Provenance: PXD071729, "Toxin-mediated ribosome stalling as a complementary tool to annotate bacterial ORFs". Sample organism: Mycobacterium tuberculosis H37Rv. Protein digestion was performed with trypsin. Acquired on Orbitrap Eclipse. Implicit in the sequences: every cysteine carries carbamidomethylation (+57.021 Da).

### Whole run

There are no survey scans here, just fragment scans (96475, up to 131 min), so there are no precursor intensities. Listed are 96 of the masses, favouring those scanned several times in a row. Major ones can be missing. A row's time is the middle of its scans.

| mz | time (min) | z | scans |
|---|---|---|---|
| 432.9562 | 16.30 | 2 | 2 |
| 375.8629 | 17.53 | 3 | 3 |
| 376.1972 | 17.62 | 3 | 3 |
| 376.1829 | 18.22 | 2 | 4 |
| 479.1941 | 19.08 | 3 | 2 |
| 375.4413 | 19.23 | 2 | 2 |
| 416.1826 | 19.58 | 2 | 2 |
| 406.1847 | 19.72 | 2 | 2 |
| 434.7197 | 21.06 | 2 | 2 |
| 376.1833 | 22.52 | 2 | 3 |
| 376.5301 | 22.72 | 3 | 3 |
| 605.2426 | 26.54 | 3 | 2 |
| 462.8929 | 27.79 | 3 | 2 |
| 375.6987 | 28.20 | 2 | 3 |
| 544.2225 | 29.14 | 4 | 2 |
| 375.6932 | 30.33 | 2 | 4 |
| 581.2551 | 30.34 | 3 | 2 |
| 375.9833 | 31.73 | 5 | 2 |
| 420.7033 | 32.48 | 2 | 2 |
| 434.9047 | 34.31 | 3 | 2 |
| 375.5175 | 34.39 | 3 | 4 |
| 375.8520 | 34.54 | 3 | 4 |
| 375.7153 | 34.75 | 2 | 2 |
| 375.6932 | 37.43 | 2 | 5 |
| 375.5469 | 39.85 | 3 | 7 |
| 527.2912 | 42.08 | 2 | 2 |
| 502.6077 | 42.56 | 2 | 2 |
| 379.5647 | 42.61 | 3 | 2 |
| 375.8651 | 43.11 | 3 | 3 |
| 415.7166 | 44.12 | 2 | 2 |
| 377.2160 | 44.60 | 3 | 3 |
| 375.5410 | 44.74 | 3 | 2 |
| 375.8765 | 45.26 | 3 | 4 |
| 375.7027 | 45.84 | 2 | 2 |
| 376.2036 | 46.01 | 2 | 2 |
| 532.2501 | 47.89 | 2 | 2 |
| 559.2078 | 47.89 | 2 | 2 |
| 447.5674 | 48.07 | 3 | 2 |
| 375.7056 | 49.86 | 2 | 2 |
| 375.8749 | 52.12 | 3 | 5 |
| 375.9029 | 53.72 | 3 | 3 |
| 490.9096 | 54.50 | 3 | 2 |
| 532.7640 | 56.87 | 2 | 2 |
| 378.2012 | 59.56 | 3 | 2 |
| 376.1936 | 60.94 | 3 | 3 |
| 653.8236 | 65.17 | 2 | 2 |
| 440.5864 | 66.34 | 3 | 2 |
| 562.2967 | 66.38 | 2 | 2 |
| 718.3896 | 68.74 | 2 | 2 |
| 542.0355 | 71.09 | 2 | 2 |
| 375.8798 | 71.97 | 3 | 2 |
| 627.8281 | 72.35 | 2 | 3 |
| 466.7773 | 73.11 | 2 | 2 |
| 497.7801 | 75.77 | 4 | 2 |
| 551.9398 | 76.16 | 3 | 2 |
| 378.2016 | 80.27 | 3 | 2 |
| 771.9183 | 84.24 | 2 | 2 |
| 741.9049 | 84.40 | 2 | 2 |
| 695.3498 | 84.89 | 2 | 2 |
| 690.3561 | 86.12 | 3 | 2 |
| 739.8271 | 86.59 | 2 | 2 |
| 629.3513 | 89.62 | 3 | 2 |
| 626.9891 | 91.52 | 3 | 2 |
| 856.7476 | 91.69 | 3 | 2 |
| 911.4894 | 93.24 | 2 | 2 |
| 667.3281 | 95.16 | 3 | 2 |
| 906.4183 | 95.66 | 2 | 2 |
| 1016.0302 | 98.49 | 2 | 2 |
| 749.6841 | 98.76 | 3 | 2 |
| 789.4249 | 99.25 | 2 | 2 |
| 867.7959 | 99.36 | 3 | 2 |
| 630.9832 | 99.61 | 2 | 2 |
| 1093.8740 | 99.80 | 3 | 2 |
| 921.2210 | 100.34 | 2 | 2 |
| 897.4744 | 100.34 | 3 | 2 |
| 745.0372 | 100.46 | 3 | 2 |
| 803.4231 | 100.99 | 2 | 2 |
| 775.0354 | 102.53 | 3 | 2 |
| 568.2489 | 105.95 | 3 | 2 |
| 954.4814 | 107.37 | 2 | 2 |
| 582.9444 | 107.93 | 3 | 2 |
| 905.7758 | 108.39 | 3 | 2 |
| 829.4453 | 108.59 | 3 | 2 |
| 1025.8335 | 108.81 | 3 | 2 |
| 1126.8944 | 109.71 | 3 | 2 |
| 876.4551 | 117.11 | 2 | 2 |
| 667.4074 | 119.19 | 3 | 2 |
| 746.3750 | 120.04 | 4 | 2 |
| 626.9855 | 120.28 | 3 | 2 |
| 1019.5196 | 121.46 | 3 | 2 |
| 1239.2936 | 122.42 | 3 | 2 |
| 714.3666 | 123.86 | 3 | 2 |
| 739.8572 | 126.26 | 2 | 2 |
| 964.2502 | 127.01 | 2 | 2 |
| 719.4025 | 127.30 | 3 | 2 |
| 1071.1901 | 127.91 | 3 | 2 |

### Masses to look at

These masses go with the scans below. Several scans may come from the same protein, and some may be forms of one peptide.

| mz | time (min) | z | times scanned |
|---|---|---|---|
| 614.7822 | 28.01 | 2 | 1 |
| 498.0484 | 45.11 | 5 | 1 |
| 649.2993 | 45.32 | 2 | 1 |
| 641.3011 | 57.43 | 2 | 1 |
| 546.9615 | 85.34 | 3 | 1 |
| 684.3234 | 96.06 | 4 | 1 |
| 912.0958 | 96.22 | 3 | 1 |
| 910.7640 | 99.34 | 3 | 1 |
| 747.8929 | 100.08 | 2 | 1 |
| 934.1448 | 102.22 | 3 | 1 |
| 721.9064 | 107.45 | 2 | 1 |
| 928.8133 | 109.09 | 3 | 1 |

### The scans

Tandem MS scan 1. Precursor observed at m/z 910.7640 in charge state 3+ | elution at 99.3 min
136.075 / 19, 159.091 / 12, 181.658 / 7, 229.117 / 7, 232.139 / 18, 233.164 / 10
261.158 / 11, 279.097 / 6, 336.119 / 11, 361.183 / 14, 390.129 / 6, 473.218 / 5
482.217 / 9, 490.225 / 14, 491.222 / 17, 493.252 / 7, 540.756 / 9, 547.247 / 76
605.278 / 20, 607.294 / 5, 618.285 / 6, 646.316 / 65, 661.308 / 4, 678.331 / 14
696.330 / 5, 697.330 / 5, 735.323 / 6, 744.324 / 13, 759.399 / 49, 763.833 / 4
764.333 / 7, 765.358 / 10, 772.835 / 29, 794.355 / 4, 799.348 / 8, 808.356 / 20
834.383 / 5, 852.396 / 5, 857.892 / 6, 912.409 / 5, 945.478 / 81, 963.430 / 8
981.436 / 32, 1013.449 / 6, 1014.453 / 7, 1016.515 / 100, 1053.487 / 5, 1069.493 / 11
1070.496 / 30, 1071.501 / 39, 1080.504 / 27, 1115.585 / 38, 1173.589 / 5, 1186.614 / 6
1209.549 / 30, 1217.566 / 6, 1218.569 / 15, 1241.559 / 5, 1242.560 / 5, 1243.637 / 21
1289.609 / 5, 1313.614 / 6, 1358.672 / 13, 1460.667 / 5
Ion assignments: y2 +GR 232.139 | y3 +E 361.183 | y4 +E 490.225 | y5 +G 547.247 | y6 +V 646.316 | y7 +L 759.399 | y8 +W 945.478 | y9 +A 1016.515 | y10 +V 1115.585 | y11 +A 1186.614 | y12 +G 1243.637 | y13 +D 1358.672 | b5 493.252 | b6 +N 607.294 | b7 +A 678.331 | b8 +S 765.358 | b9 +S 852.396 | b10 +E 981.436 | b10++ 491.222 | b11 +V 1080.504 | b11++ 540.756 | b12 +E 1209.549 | b12++ 605.278 | b14++ +YD 744.324 | b15++ +G 772.835 | b16++ +A 808.356 | b17++ +V 857.892 | y20-H2O++ 1053.487 | b7-NH3 661.308 | b9-H2O 834.383 | b10-H2O 963.430 | b10-H2O++ 482.217 | b14-H2O++ 735.323 | b15-H2O++ 763.833 | b16-H2O++ 799.348 | b24-NH3++ 1241.559 | EV internal 229.117 | YD internal 279.097 | YDG internal 336.119 | Y immonium 136.075 | W immonium 159.091 | b15-H2O++ iso1 764.333
Ranked matches:
1) LGNHANASSEVEYDGAVAWLVGEEGR	confident, 99%
Protein: Probable acyl-CoA dehydrogenase FadE8 (fadE8, I6X9J0)

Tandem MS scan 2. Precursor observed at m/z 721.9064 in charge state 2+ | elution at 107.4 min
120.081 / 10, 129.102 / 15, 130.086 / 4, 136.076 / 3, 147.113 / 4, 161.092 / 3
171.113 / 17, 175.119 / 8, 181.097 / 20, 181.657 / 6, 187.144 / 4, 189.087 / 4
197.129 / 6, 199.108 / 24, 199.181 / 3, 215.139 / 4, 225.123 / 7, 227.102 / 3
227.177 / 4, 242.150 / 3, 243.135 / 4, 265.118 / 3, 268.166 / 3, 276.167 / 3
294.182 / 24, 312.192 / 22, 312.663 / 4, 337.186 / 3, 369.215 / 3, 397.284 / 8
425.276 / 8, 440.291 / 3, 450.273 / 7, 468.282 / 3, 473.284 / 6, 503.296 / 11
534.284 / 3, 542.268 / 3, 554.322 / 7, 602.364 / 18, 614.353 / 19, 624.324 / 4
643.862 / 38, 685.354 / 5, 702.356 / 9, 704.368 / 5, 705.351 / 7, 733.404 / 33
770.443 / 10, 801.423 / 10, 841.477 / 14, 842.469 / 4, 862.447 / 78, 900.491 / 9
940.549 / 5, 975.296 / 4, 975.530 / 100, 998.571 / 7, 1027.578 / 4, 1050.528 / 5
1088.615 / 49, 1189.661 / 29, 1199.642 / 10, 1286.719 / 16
Ion assignments: y1 +R 175.119 | y2 +T 276.167 | y4 +NL 503.296 | y5 +V 602.364 | y6 +M 733.404 | y7 +E 862.447 | y8 +I 975.530 | y9 +I 1088.615 | y10 +T 1189.661 | y11 +P 1286.719 | y11++ 643.862 | b5 468.282 | b4-H2O 337.186 | b5-H2O 450.273 | a2 129.102 | a5 440.291 | PT-CO internal 171.113 | PT-H2O internal 181.097 | TI-CO internal 187.144 | VP internal 197.129 | PT internal 199.108 | II-CO internal 199.181 | TI internal 215.139 | IE-H2O internal 225.123 | II internal 227.177 | IE internal 243.135 | PTI-H2O internal 294.182 | PTI internal 312.192 | PTII internal 425.276 | PTIIE internal 554.322
Ranked matches:
1) GVPTIIEMVNLTR	confident, 99%
Protein: Probable acyl-CoA dehydrogenase FadE8 (fadE8, I6X9J0)

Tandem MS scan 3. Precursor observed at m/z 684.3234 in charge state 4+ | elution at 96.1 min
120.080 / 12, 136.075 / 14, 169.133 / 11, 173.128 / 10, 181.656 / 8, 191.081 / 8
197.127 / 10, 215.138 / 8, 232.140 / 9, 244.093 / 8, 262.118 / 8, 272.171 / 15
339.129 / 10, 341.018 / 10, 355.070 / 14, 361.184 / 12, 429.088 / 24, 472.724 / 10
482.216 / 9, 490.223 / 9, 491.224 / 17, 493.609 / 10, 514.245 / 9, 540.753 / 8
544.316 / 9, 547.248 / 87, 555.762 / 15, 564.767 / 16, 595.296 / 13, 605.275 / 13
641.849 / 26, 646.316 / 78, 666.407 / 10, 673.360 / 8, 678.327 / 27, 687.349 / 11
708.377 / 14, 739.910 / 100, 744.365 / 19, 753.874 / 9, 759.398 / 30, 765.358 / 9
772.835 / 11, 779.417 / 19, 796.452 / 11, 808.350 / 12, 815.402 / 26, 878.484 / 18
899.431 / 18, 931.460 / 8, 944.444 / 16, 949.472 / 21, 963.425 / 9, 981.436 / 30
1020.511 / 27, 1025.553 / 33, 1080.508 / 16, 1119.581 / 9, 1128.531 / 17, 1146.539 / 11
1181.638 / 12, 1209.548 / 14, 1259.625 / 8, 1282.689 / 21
Against scan 1, this peptide measures about 3.99 Da heavier. Shared peaks include that scan's b15++, b16++, y2, y3, y4, y5, y6 and y7. Shifted by that mass: that scan's y8 to 949.472, y9 to 1020.511, y10 to 1119.581.
Ion assignments: y2 +GR 232.140 | y3 +E 361.184 | y4 +E 490.223 | y5 +G 547.248 | y6 +V 646.316 | y7 +L 759.398 | y8 +W[Trp->Kynurenin] 949.472 | y9 +A 1020.511 | y10 +V 1119.581 | b7 678.327 | b8 +S 765.358 | b10 +SE 981.436 | b10++ 491.224 | b11 +V 1080.508 | b11++ 540.753 | b12 +E 1209.548 | b12++ 605.275 | b15++ +YDG 772.835 | b16++ +A 808.350 | y8-H2O 931.460 | b10-H2O 963.425 | b10-H2O++ 482.216 | DGA internal 244.093 | AW[Trp->Kynurenin] internal 262.118 | Y immonium 136.075
Ranked matches:
1) LGNHANASSEVEYDGAVAW[Trp->Kynurenin]LVGEEGR	fairly confident, 90%
Protein: Probable acyl-CoA dehydrogenase FadE8 (fadE8, I6X9J0)

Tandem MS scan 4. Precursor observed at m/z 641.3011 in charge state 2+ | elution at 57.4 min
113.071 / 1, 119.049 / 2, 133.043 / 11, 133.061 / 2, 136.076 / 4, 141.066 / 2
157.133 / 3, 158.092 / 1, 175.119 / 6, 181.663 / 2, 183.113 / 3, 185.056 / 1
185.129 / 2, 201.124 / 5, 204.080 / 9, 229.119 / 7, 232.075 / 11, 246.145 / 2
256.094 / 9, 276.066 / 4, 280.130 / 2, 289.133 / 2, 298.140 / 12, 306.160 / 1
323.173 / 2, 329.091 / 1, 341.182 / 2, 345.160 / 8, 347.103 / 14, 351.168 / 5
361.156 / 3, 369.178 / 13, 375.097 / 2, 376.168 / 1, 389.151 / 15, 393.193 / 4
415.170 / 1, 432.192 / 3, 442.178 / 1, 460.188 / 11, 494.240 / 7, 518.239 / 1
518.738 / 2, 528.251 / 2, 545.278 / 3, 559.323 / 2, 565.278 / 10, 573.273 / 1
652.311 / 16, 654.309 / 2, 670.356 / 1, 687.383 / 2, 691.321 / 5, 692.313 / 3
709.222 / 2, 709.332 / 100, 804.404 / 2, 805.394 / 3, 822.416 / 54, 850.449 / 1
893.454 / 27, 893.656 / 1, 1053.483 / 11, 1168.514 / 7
Ion assignments: y1 +R 175.119 | y2 +M 306.160 | y3 +S 393.193 | y4 +T 494.240 | y5 +A 565.278 | y6 +S 652.311 | y7 +G 709.332 | y8 +L 822.416 | y9 +A 893.454 | y10 +C 1053.483 | y11 +D 1168.514 | b2 +LD 229.119 | b3 +C 389.151 | b4 +A 460.188 | b5 +L 573.273 | y1-NH3 158.092 | y2-NH3 289.133 | y3-NH3 376.168 | y7-H2O 691.321 | y8-H2O 804.404 | y8-NH3 805.394 | y10-H2O++ 518.239 | y10-NH3++ 518.738 | b4-H2O 442.178 | a2 201.124 | a3 361.156 | a4 432.192 | a5 545.278 | AL-CO internal 157.133 | AL internal 185.129 | CA-CO internal 204.080 | CA internal 232.075 | DC internal 276.066 | CAL internal 345.160 | DCA internal 347.103 | C(cam) immonium 133.043
Ranked matches:
1) LDCALGSATSMR	confident, 99%
Protein: Probable acyl-CoA dehydrogenase FadE8 (fadE8, I6X9J0)

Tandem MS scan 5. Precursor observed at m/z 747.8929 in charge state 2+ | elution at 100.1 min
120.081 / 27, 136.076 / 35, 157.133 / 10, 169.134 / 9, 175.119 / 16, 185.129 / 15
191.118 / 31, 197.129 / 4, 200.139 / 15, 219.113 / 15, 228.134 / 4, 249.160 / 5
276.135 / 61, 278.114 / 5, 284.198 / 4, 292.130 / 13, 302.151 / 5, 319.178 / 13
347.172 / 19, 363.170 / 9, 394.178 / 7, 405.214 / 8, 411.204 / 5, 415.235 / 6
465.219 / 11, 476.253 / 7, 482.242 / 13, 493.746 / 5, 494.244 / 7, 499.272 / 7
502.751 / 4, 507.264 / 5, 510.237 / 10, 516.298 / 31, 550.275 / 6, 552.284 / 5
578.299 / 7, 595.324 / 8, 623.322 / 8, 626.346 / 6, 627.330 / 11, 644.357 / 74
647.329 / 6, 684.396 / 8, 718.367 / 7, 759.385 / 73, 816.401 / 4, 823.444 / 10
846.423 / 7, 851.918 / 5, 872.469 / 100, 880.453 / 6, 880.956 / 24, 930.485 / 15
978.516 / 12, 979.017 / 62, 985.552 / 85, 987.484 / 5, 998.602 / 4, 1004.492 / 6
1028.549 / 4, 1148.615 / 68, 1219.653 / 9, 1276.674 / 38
Ion assignments: y1 +R 175.119 | y4 +PLM 516.298 | y5 +Q 644.357 | y6 +D 759.385 | y7 +I 872.469 | y8 +L 985.552 | y9 +Y 1148.615 | y10 +A 1219.653 | y11 +G 1276.674 | b2 +AF 219.113 | b3 +G 276.135 | b4 +A 347.172 | b5 +Y 510.237 | b6 +L 623.322 | y4-NH3 499.272 | y5-NH3 627.330 | a2 191.118 | a4 319.178 | a5 482.242 | a6 595.324 | GAY internal 292.130 | GAYL internal 405.214 | F immonium 120.081 | Y immonium 136.076
Ranked matches:
1) AFGAYLIDQPLMR	confident, 99%
Protein: Probable acyl-CoA dehydrogenase FadE8 (fadE8, I6X9J0)

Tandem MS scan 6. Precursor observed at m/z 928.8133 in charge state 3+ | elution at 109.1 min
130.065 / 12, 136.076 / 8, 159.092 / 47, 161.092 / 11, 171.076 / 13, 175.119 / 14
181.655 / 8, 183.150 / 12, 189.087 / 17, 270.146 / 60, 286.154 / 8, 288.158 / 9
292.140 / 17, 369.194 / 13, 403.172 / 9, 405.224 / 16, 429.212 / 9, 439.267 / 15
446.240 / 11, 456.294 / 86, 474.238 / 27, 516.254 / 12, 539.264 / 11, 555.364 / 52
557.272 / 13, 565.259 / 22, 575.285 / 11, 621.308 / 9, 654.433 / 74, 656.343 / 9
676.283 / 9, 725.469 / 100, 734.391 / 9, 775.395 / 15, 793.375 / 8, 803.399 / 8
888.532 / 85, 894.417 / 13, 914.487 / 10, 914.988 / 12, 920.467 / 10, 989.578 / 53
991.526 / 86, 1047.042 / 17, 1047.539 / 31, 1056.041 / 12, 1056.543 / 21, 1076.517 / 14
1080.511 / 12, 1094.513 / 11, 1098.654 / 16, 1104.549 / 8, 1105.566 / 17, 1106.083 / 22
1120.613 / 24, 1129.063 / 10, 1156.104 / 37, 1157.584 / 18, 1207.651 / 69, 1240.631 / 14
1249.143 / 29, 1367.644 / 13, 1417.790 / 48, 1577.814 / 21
Ion assignments: y1 +R 175.119 | y4 +PAL 456.294 | y5 +V 555.364 | y6 +V 654.433 | y7 +A 725.469 | y8 +Y 888.532 | y9 +T 989.578 | y10 +M 1120.613 | y11 +S 1207.651 | y13 +PI 1417.790 | y14 +C 1577.814 | y16++ +HI 914.487 | y18++ +PG 991.526 | y19++ +E 1056.041 | y20++ +V 1105.566 | y21++ +T 1156.104 | y22++ +W 1249.143 | b2 +TS 189.087 | b3 +V 288.158 | b4 +W 474.238 | b5 +T 575.285 | b7 +VE 803.399 | b12 1367.644 | y4-NH3 439.267 | y19-H2O++ 1047.042 | y19-NH3++ 1047.539 | y22-NH3++ 1240.631 | b2-H2O 171.076 | b3-H2O 270.146 | b5-H2O 557.272 | b6-H2O 656.343 | b10-H2O 1076.517 | a2 161.092 | a4 446.240 | a7 775.395 | VW internal 286.154 | PGH internal 292.140 | PGHI internal 405.224 | PGHIC internal 565.259 | Y immonium 136.076 | W immonium 159.092 | y16++ iso1 914.988 | y19++ iso1 1056.543
Ranked matches:
1) TSVWTVEPGHICPISMTYAVVPALR	confident, 99%
Protein: Probable acyl-CoA dehydrogenase FadE8 (fadE8, I6X9J0)

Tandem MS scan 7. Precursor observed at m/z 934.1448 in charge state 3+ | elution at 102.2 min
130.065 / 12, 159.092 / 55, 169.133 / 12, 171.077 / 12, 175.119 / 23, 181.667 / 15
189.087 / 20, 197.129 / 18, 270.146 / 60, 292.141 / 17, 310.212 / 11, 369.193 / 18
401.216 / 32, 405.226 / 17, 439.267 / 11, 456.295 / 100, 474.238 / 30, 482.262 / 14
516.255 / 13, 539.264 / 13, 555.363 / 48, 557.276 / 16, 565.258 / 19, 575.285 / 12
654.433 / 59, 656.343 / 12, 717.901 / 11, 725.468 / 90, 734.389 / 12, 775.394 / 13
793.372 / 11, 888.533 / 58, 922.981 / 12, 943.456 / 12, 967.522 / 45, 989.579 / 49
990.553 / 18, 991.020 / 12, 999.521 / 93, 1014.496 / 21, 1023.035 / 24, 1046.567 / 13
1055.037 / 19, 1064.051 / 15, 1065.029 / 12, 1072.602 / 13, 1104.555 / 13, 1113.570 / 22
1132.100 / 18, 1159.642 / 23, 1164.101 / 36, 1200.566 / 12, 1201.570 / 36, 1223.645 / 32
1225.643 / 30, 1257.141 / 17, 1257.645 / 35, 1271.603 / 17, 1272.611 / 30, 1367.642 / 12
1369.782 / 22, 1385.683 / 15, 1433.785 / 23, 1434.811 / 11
Relative to scan 6, this peptide measures about 15.99 Da heavier. Shared peaks include that scan's b12, y1, y4, y5, y6, y7, y8 and y9. Moved by the same mass, divided by the ion's charge: scan 6's y11 to 1223.645, y13 to 1433.785, y18++ to 999.521, y19++ to 1064.051, y20++ to 1113.570.
Ion assignments: y1 +R 175.119 | y4 +PAL 456.295 | y5 +V 555.363 | y6 +V 654.433 | y7 +A 725.468 | y8 +Y 888.533 | y9 +T 989.579 | y11 +SM[Oxidation] 1223.645 | y13 +PI 1433.785 | y18++ 999.521 | y19++ +E 1064.051 | y20++ +V 1113.570 | y21++ +T 1164.101 | y22++ +W 1257.141 | b2 +TS 189.087 | b4 +VW 474.238 | b5 +T 575.285 | b12 1367.642 | y4-NH3 439.267 | y11-CH4SO 1159.642 | y13-CH4SO 1369.782 | y18-CH4SO++ 967.522 | y19-H2O++ 1055.037 | y21-CH4SO++ 1132.100 | b2-H2O 171.077 | b3-H2O 270.146 | b5-H2O 557.276 | b6-H2O 656.343 | VP-CO internal 169.133 | VP internal 197.129 | PGH internal 292.141 | PGHI internal 405.226 | PGHIC internal 565.258 | W immonium 159.092 | y22++ iso1 1257.645
Ranked matches:
1) TSVWTVEPGHICPISM[Oxidation]TYAVVPALR	confident, 99%
Protein: Probable acyl-CoA dehydrogenase FadE8 (fadE8, I6X9J0)
Likely co-fragmented peptide: LGDPVLAWADIQADPER [z=2] - y3 401.216 | b5 482.262 | y8 943.456 | y10 1200.566 | y11 1271.603

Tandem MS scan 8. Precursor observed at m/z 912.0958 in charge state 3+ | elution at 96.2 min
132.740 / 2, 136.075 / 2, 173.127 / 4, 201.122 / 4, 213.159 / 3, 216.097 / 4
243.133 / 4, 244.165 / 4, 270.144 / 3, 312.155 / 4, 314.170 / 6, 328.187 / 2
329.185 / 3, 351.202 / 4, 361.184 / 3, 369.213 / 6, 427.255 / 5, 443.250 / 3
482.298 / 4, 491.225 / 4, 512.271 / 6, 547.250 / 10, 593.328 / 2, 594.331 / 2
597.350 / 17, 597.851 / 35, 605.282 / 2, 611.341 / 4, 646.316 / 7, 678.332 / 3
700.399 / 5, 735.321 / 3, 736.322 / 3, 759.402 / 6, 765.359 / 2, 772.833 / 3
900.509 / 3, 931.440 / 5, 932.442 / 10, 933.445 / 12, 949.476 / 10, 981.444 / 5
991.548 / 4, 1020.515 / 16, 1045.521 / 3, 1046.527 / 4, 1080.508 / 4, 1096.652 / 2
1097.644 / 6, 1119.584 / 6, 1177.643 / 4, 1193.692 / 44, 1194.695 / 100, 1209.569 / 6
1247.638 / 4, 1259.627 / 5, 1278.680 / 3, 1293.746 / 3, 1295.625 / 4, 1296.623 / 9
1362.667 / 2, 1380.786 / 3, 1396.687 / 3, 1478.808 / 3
Same neutral mass as scan 3, in a different charge state and at about the same time. Shared peaks include that scan's b15++, y3, y5, y6, y7, y8, y9 and y10.
Ion assignments: y3 +EGR 361.184 | y5 +GE 547.250 | y6 +V 646.316 | y7 +L 759.402 | y8 +W[Trp->Kynurenin] 949.476 | y9 +A 1020.515 | y10 +V 1119.584 | y12 +GA 1247.638 | y13 +D 1362.667 | b7 678.332 | b8 +S 765.359 | b10 +SE 981.444 | b10++ 491.225 | b11 +V 1080.508 | b12 +E 1209.569 | b12++ 605.282 | b15++ +YDG 772.833 | y8-NH3 932.442 | y17-NH3++ 933.445 | b14-H2O++ 735.321 | Y immonium 136.075
Ranked matches:
1) LGNHANASSEVEYDGAVAW[Trp->Kynurenin]LVGEEGR	fairly confident, 90%
Protein: Probable acyl-CoA dehydrogenase FadE8 (fadE8, I6X9J0)

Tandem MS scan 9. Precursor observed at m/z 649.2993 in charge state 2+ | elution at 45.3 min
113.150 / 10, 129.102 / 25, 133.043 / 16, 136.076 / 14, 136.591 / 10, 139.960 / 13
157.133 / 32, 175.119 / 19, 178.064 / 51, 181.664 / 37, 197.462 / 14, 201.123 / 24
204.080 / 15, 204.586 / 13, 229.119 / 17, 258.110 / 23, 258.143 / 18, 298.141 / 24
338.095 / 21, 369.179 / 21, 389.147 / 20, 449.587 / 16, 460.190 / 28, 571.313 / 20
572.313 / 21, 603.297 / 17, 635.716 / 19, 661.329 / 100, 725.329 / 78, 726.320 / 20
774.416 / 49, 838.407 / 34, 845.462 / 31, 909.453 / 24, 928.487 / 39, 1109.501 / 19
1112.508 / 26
Compared with scan 4, the neutral mass is about 16.00 Da heavier. Shared peaks include that scan's b2, b3, b4 and y1. Moved by the same mass: that scan's y7 to 725.329, y8 to 838.407, y9 to 909.453.
Ion assignments: y1 +R 175.119 | y7 725.329 | y8 +L 838.407 | y9 +A 909.453 | b2 +LD 229.119 | b3 +C 389.147 | b4 +A 460.190 | y7-CH4SO 661.329 | y8-CH4SO 774.416 | a2 201.123 | C(cam) immonium 133.043
Ranked matches:
1) LDCALGSATSM[Oxidation]R	fairly confident, 90%
Protein: Probable acyl-CoA dehydrogenase FadE8 (fadE8, I6X9J0)

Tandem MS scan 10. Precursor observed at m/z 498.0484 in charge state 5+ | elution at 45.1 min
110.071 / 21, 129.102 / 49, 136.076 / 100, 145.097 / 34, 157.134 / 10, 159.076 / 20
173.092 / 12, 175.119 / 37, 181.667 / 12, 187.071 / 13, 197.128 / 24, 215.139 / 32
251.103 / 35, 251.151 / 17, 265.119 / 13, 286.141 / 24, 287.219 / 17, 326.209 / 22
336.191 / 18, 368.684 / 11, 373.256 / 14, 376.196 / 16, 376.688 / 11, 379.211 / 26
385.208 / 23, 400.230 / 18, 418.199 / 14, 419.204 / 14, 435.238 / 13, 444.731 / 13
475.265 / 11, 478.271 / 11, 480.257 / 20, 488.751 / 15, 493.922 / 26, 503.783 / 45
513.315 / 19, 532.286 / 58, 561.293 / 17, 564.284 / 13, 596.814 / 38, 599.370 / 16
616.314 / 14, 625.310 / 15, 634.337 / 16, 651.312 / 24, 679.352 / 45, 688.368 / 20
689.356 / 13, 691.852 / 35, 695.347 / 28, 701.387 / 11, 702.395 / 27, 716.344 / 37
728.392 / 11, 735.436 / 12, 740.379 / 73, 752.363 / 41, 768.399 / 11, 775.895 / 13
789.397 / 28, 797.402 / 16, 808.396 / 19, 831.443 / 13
Ion assignments: y1 +R 175.119 | y3 +VV 373.256 | y7 735.436 | y9++ +DR 503.783 | y9+++ 336.191 | y10++ +D 561.293 | y11++ +A 596.814 | y12++ +W[Trp->Kynurenin] 691.852 | y13++ +P 740.379 | y13+++ 493.922 | y14++ +A 775.895 | b2 +TA 173.092 | a2 145.097 | H immonium 110.071
Ranked matches:
1) TAITHGM[Oxidation]HAAPW[Trp->Kynurenin]ADDRPGAHVVR	tentative, 40%
Protein: Probable acyl-CoA dehydrogenase FadE8 (fadE8, I6X9J0), if the peptide is right

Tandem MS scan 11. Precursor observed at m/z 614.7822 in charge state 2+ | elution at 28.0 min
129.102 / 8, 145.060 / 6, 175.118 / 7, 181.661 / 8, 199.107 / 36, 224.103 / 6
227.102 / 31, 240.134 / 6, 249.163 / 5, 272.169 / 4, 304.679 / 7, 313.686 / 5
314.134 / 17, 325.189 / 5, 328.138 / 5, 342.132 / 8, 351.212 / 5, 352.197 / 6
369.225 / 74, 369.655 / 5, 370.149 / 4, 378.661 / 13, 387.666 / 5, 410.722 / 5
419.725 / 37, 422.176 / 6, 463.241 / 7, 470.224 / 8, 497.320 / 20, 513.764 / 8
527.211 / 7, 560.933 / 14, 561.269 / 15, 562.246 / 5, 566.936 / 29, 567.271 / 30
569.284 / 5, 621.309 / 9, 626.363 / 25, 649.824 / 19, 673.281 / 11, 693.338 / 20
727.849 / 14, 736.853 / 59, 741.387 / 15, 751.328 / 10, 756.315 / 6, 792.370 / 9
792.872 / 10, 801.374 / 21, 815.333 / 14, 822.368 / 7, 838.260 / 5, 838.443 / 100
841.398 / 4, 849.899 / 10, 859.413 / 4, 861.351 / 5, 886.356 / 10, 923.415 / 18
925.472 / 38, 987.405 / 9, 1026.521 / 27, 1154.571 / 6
Ion assignments: y7 815.333 | y8 +A 886.356 | y9 +T 987.405 | y1-H2O 129.102 | y7-CH4SO 751.328 | y8-CH4SO 822.368 | y9-CH4SO 923.415 | b4-H2O 325.189
Ranked matches:
1) AGITAGM[Oxidation]SM[Oxidation]TEK	fairly confident, 90%
Protein: Probable acyl-CoA dehydrogenase FadE8 (fadE8, I6X9J0)
Likely co-fragmented peptide: GSPESSGSQTSPDEKPPR [z=3] - b2 145.060 | y1 175.118 | y3 369.225 | y4 497.320 | y5 626.363 | y6 741.387 | y7 838.443 | y8 925.472 | y9 1026.521

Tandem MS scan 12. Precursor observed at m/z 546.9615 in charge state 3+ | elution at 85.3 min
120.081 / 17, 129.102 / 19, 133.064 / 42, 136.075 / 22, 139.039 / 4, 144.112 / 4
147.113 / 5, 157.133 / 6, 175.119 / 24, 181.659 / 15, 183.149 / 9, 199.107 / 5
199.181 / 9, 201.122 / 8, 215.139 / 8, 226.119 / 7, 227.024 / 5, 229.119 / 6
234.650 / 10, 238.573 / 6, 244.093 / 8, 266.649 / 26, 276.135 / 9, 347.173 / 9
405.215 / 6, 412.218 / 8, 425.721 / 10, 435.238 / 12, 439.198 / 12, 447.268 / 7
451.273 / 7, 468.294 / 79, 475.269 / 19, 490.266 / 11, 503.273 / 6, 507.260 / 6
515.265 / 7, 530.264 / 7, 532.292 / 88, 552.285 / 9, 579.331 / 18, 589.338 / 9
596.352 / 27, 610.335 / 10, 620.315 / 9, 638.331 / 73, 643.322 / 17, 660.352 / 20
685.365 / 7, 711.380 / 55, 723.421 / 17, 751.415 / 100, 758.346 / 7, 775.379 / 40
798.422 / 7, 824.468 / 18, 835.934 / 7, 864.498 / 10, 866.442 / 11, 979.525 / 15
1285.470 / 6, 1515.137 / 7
Ion assignments: y1 +R 175.119 | y3 +LM[Oxidation] 435.238 | y4 +P 532.292 | y4++ 266.649 | y5 +Q 660.352 | y6 +D 775.379 | b5 475.269 | b6 +Y 638.331 | b7 +L 751.415 | b8 +I 864.498 | b9 +D 979.525 | b9++ 490.266 | y4-CH4SO 468.294 | y4-NH3 515.265 | y4-CH4SO++ 234.650 | y5-CH4SO 596.352 | y5-NH3 643.322 | y6-CH4SO 711.380 | y6-NH3 758.346 | y7-CH4SO 824.468 | b6-H2O 620.315 | a6 610.335 | a7 723.421 | ID-CO internal 201.122 | QP internal 226.119 | ID internal 229.119 | DQ internal 244.093 | AFG internal 276.135 | AFGA internal 347.173 | GAYL internal 405.215 | FGAY internal 439.198 | F immonium 120.081 | Y immonium 136.075
Ranked matches:
1) KAFGAYLIDQPLM[Oxidation]R	confident, 99%
Protein: Probable acyl-CoA dehydrogenase FadE8 (fadE8, I6X9J0)

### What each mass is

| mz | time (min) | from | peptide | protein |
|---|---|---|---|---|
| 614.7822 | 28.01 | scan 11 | AGITAGM[Oxidation]SM[Oxidation]TEK | fadE8 |
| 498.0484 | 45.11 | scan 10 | TAITHGM[Oxidation]HAAPW[Trp->Kynurenin]ADDRPGAHVVR (only a guess) | fadE8, if the peptide is right |
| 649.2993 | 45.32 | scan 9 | LDCALGSATSM[Oxidation]R | fadE8 |
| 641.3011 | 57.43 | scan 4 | LDCALGSATSMR | fadE8 |
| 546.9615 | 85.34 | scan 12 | KAFGAYLIDQPLM[Oxidation]R | fadE8 |
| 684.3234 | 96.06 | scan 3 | LGNHANASSEVEYDGAVAW[Trp->Kynurenin]LVGEEGR | fadE8 |
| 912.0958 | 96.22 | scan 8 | LGNHANASSEVEYDGAVAW[Trp->Kynurenin]LVGEEGR | fadE8 |
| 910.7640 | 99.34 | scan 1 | LGNHANASSEVEYDGAVAWLVGEEGR | fadE8 |
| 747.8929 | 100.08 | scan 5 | AFGAYLIDQPLMR | fadE8 |
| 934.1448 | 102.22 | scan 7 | TSVWTVEPGHICPISM[Oxidation]TYAVVPALR | fadE8 |
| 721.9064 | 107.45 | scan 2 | GVPTIIEMVNLTR | fadE8 |
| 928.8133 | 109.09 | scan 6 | TSVWTVEPGHICPISMTYAVVPALR | fadE8 |

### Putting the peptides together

- Scans 1, 2, 3, 4, 5, 6, 7, 8, 9, 11 and 12: 7 peptides of Probable acyl-CoA dehydrogenase FadE8 (fadE8, I6X9J0). These scans cover residues 118-142, 171-182, 256-306 and 320-333 of its 542 residues. Scan 10 may belong here too.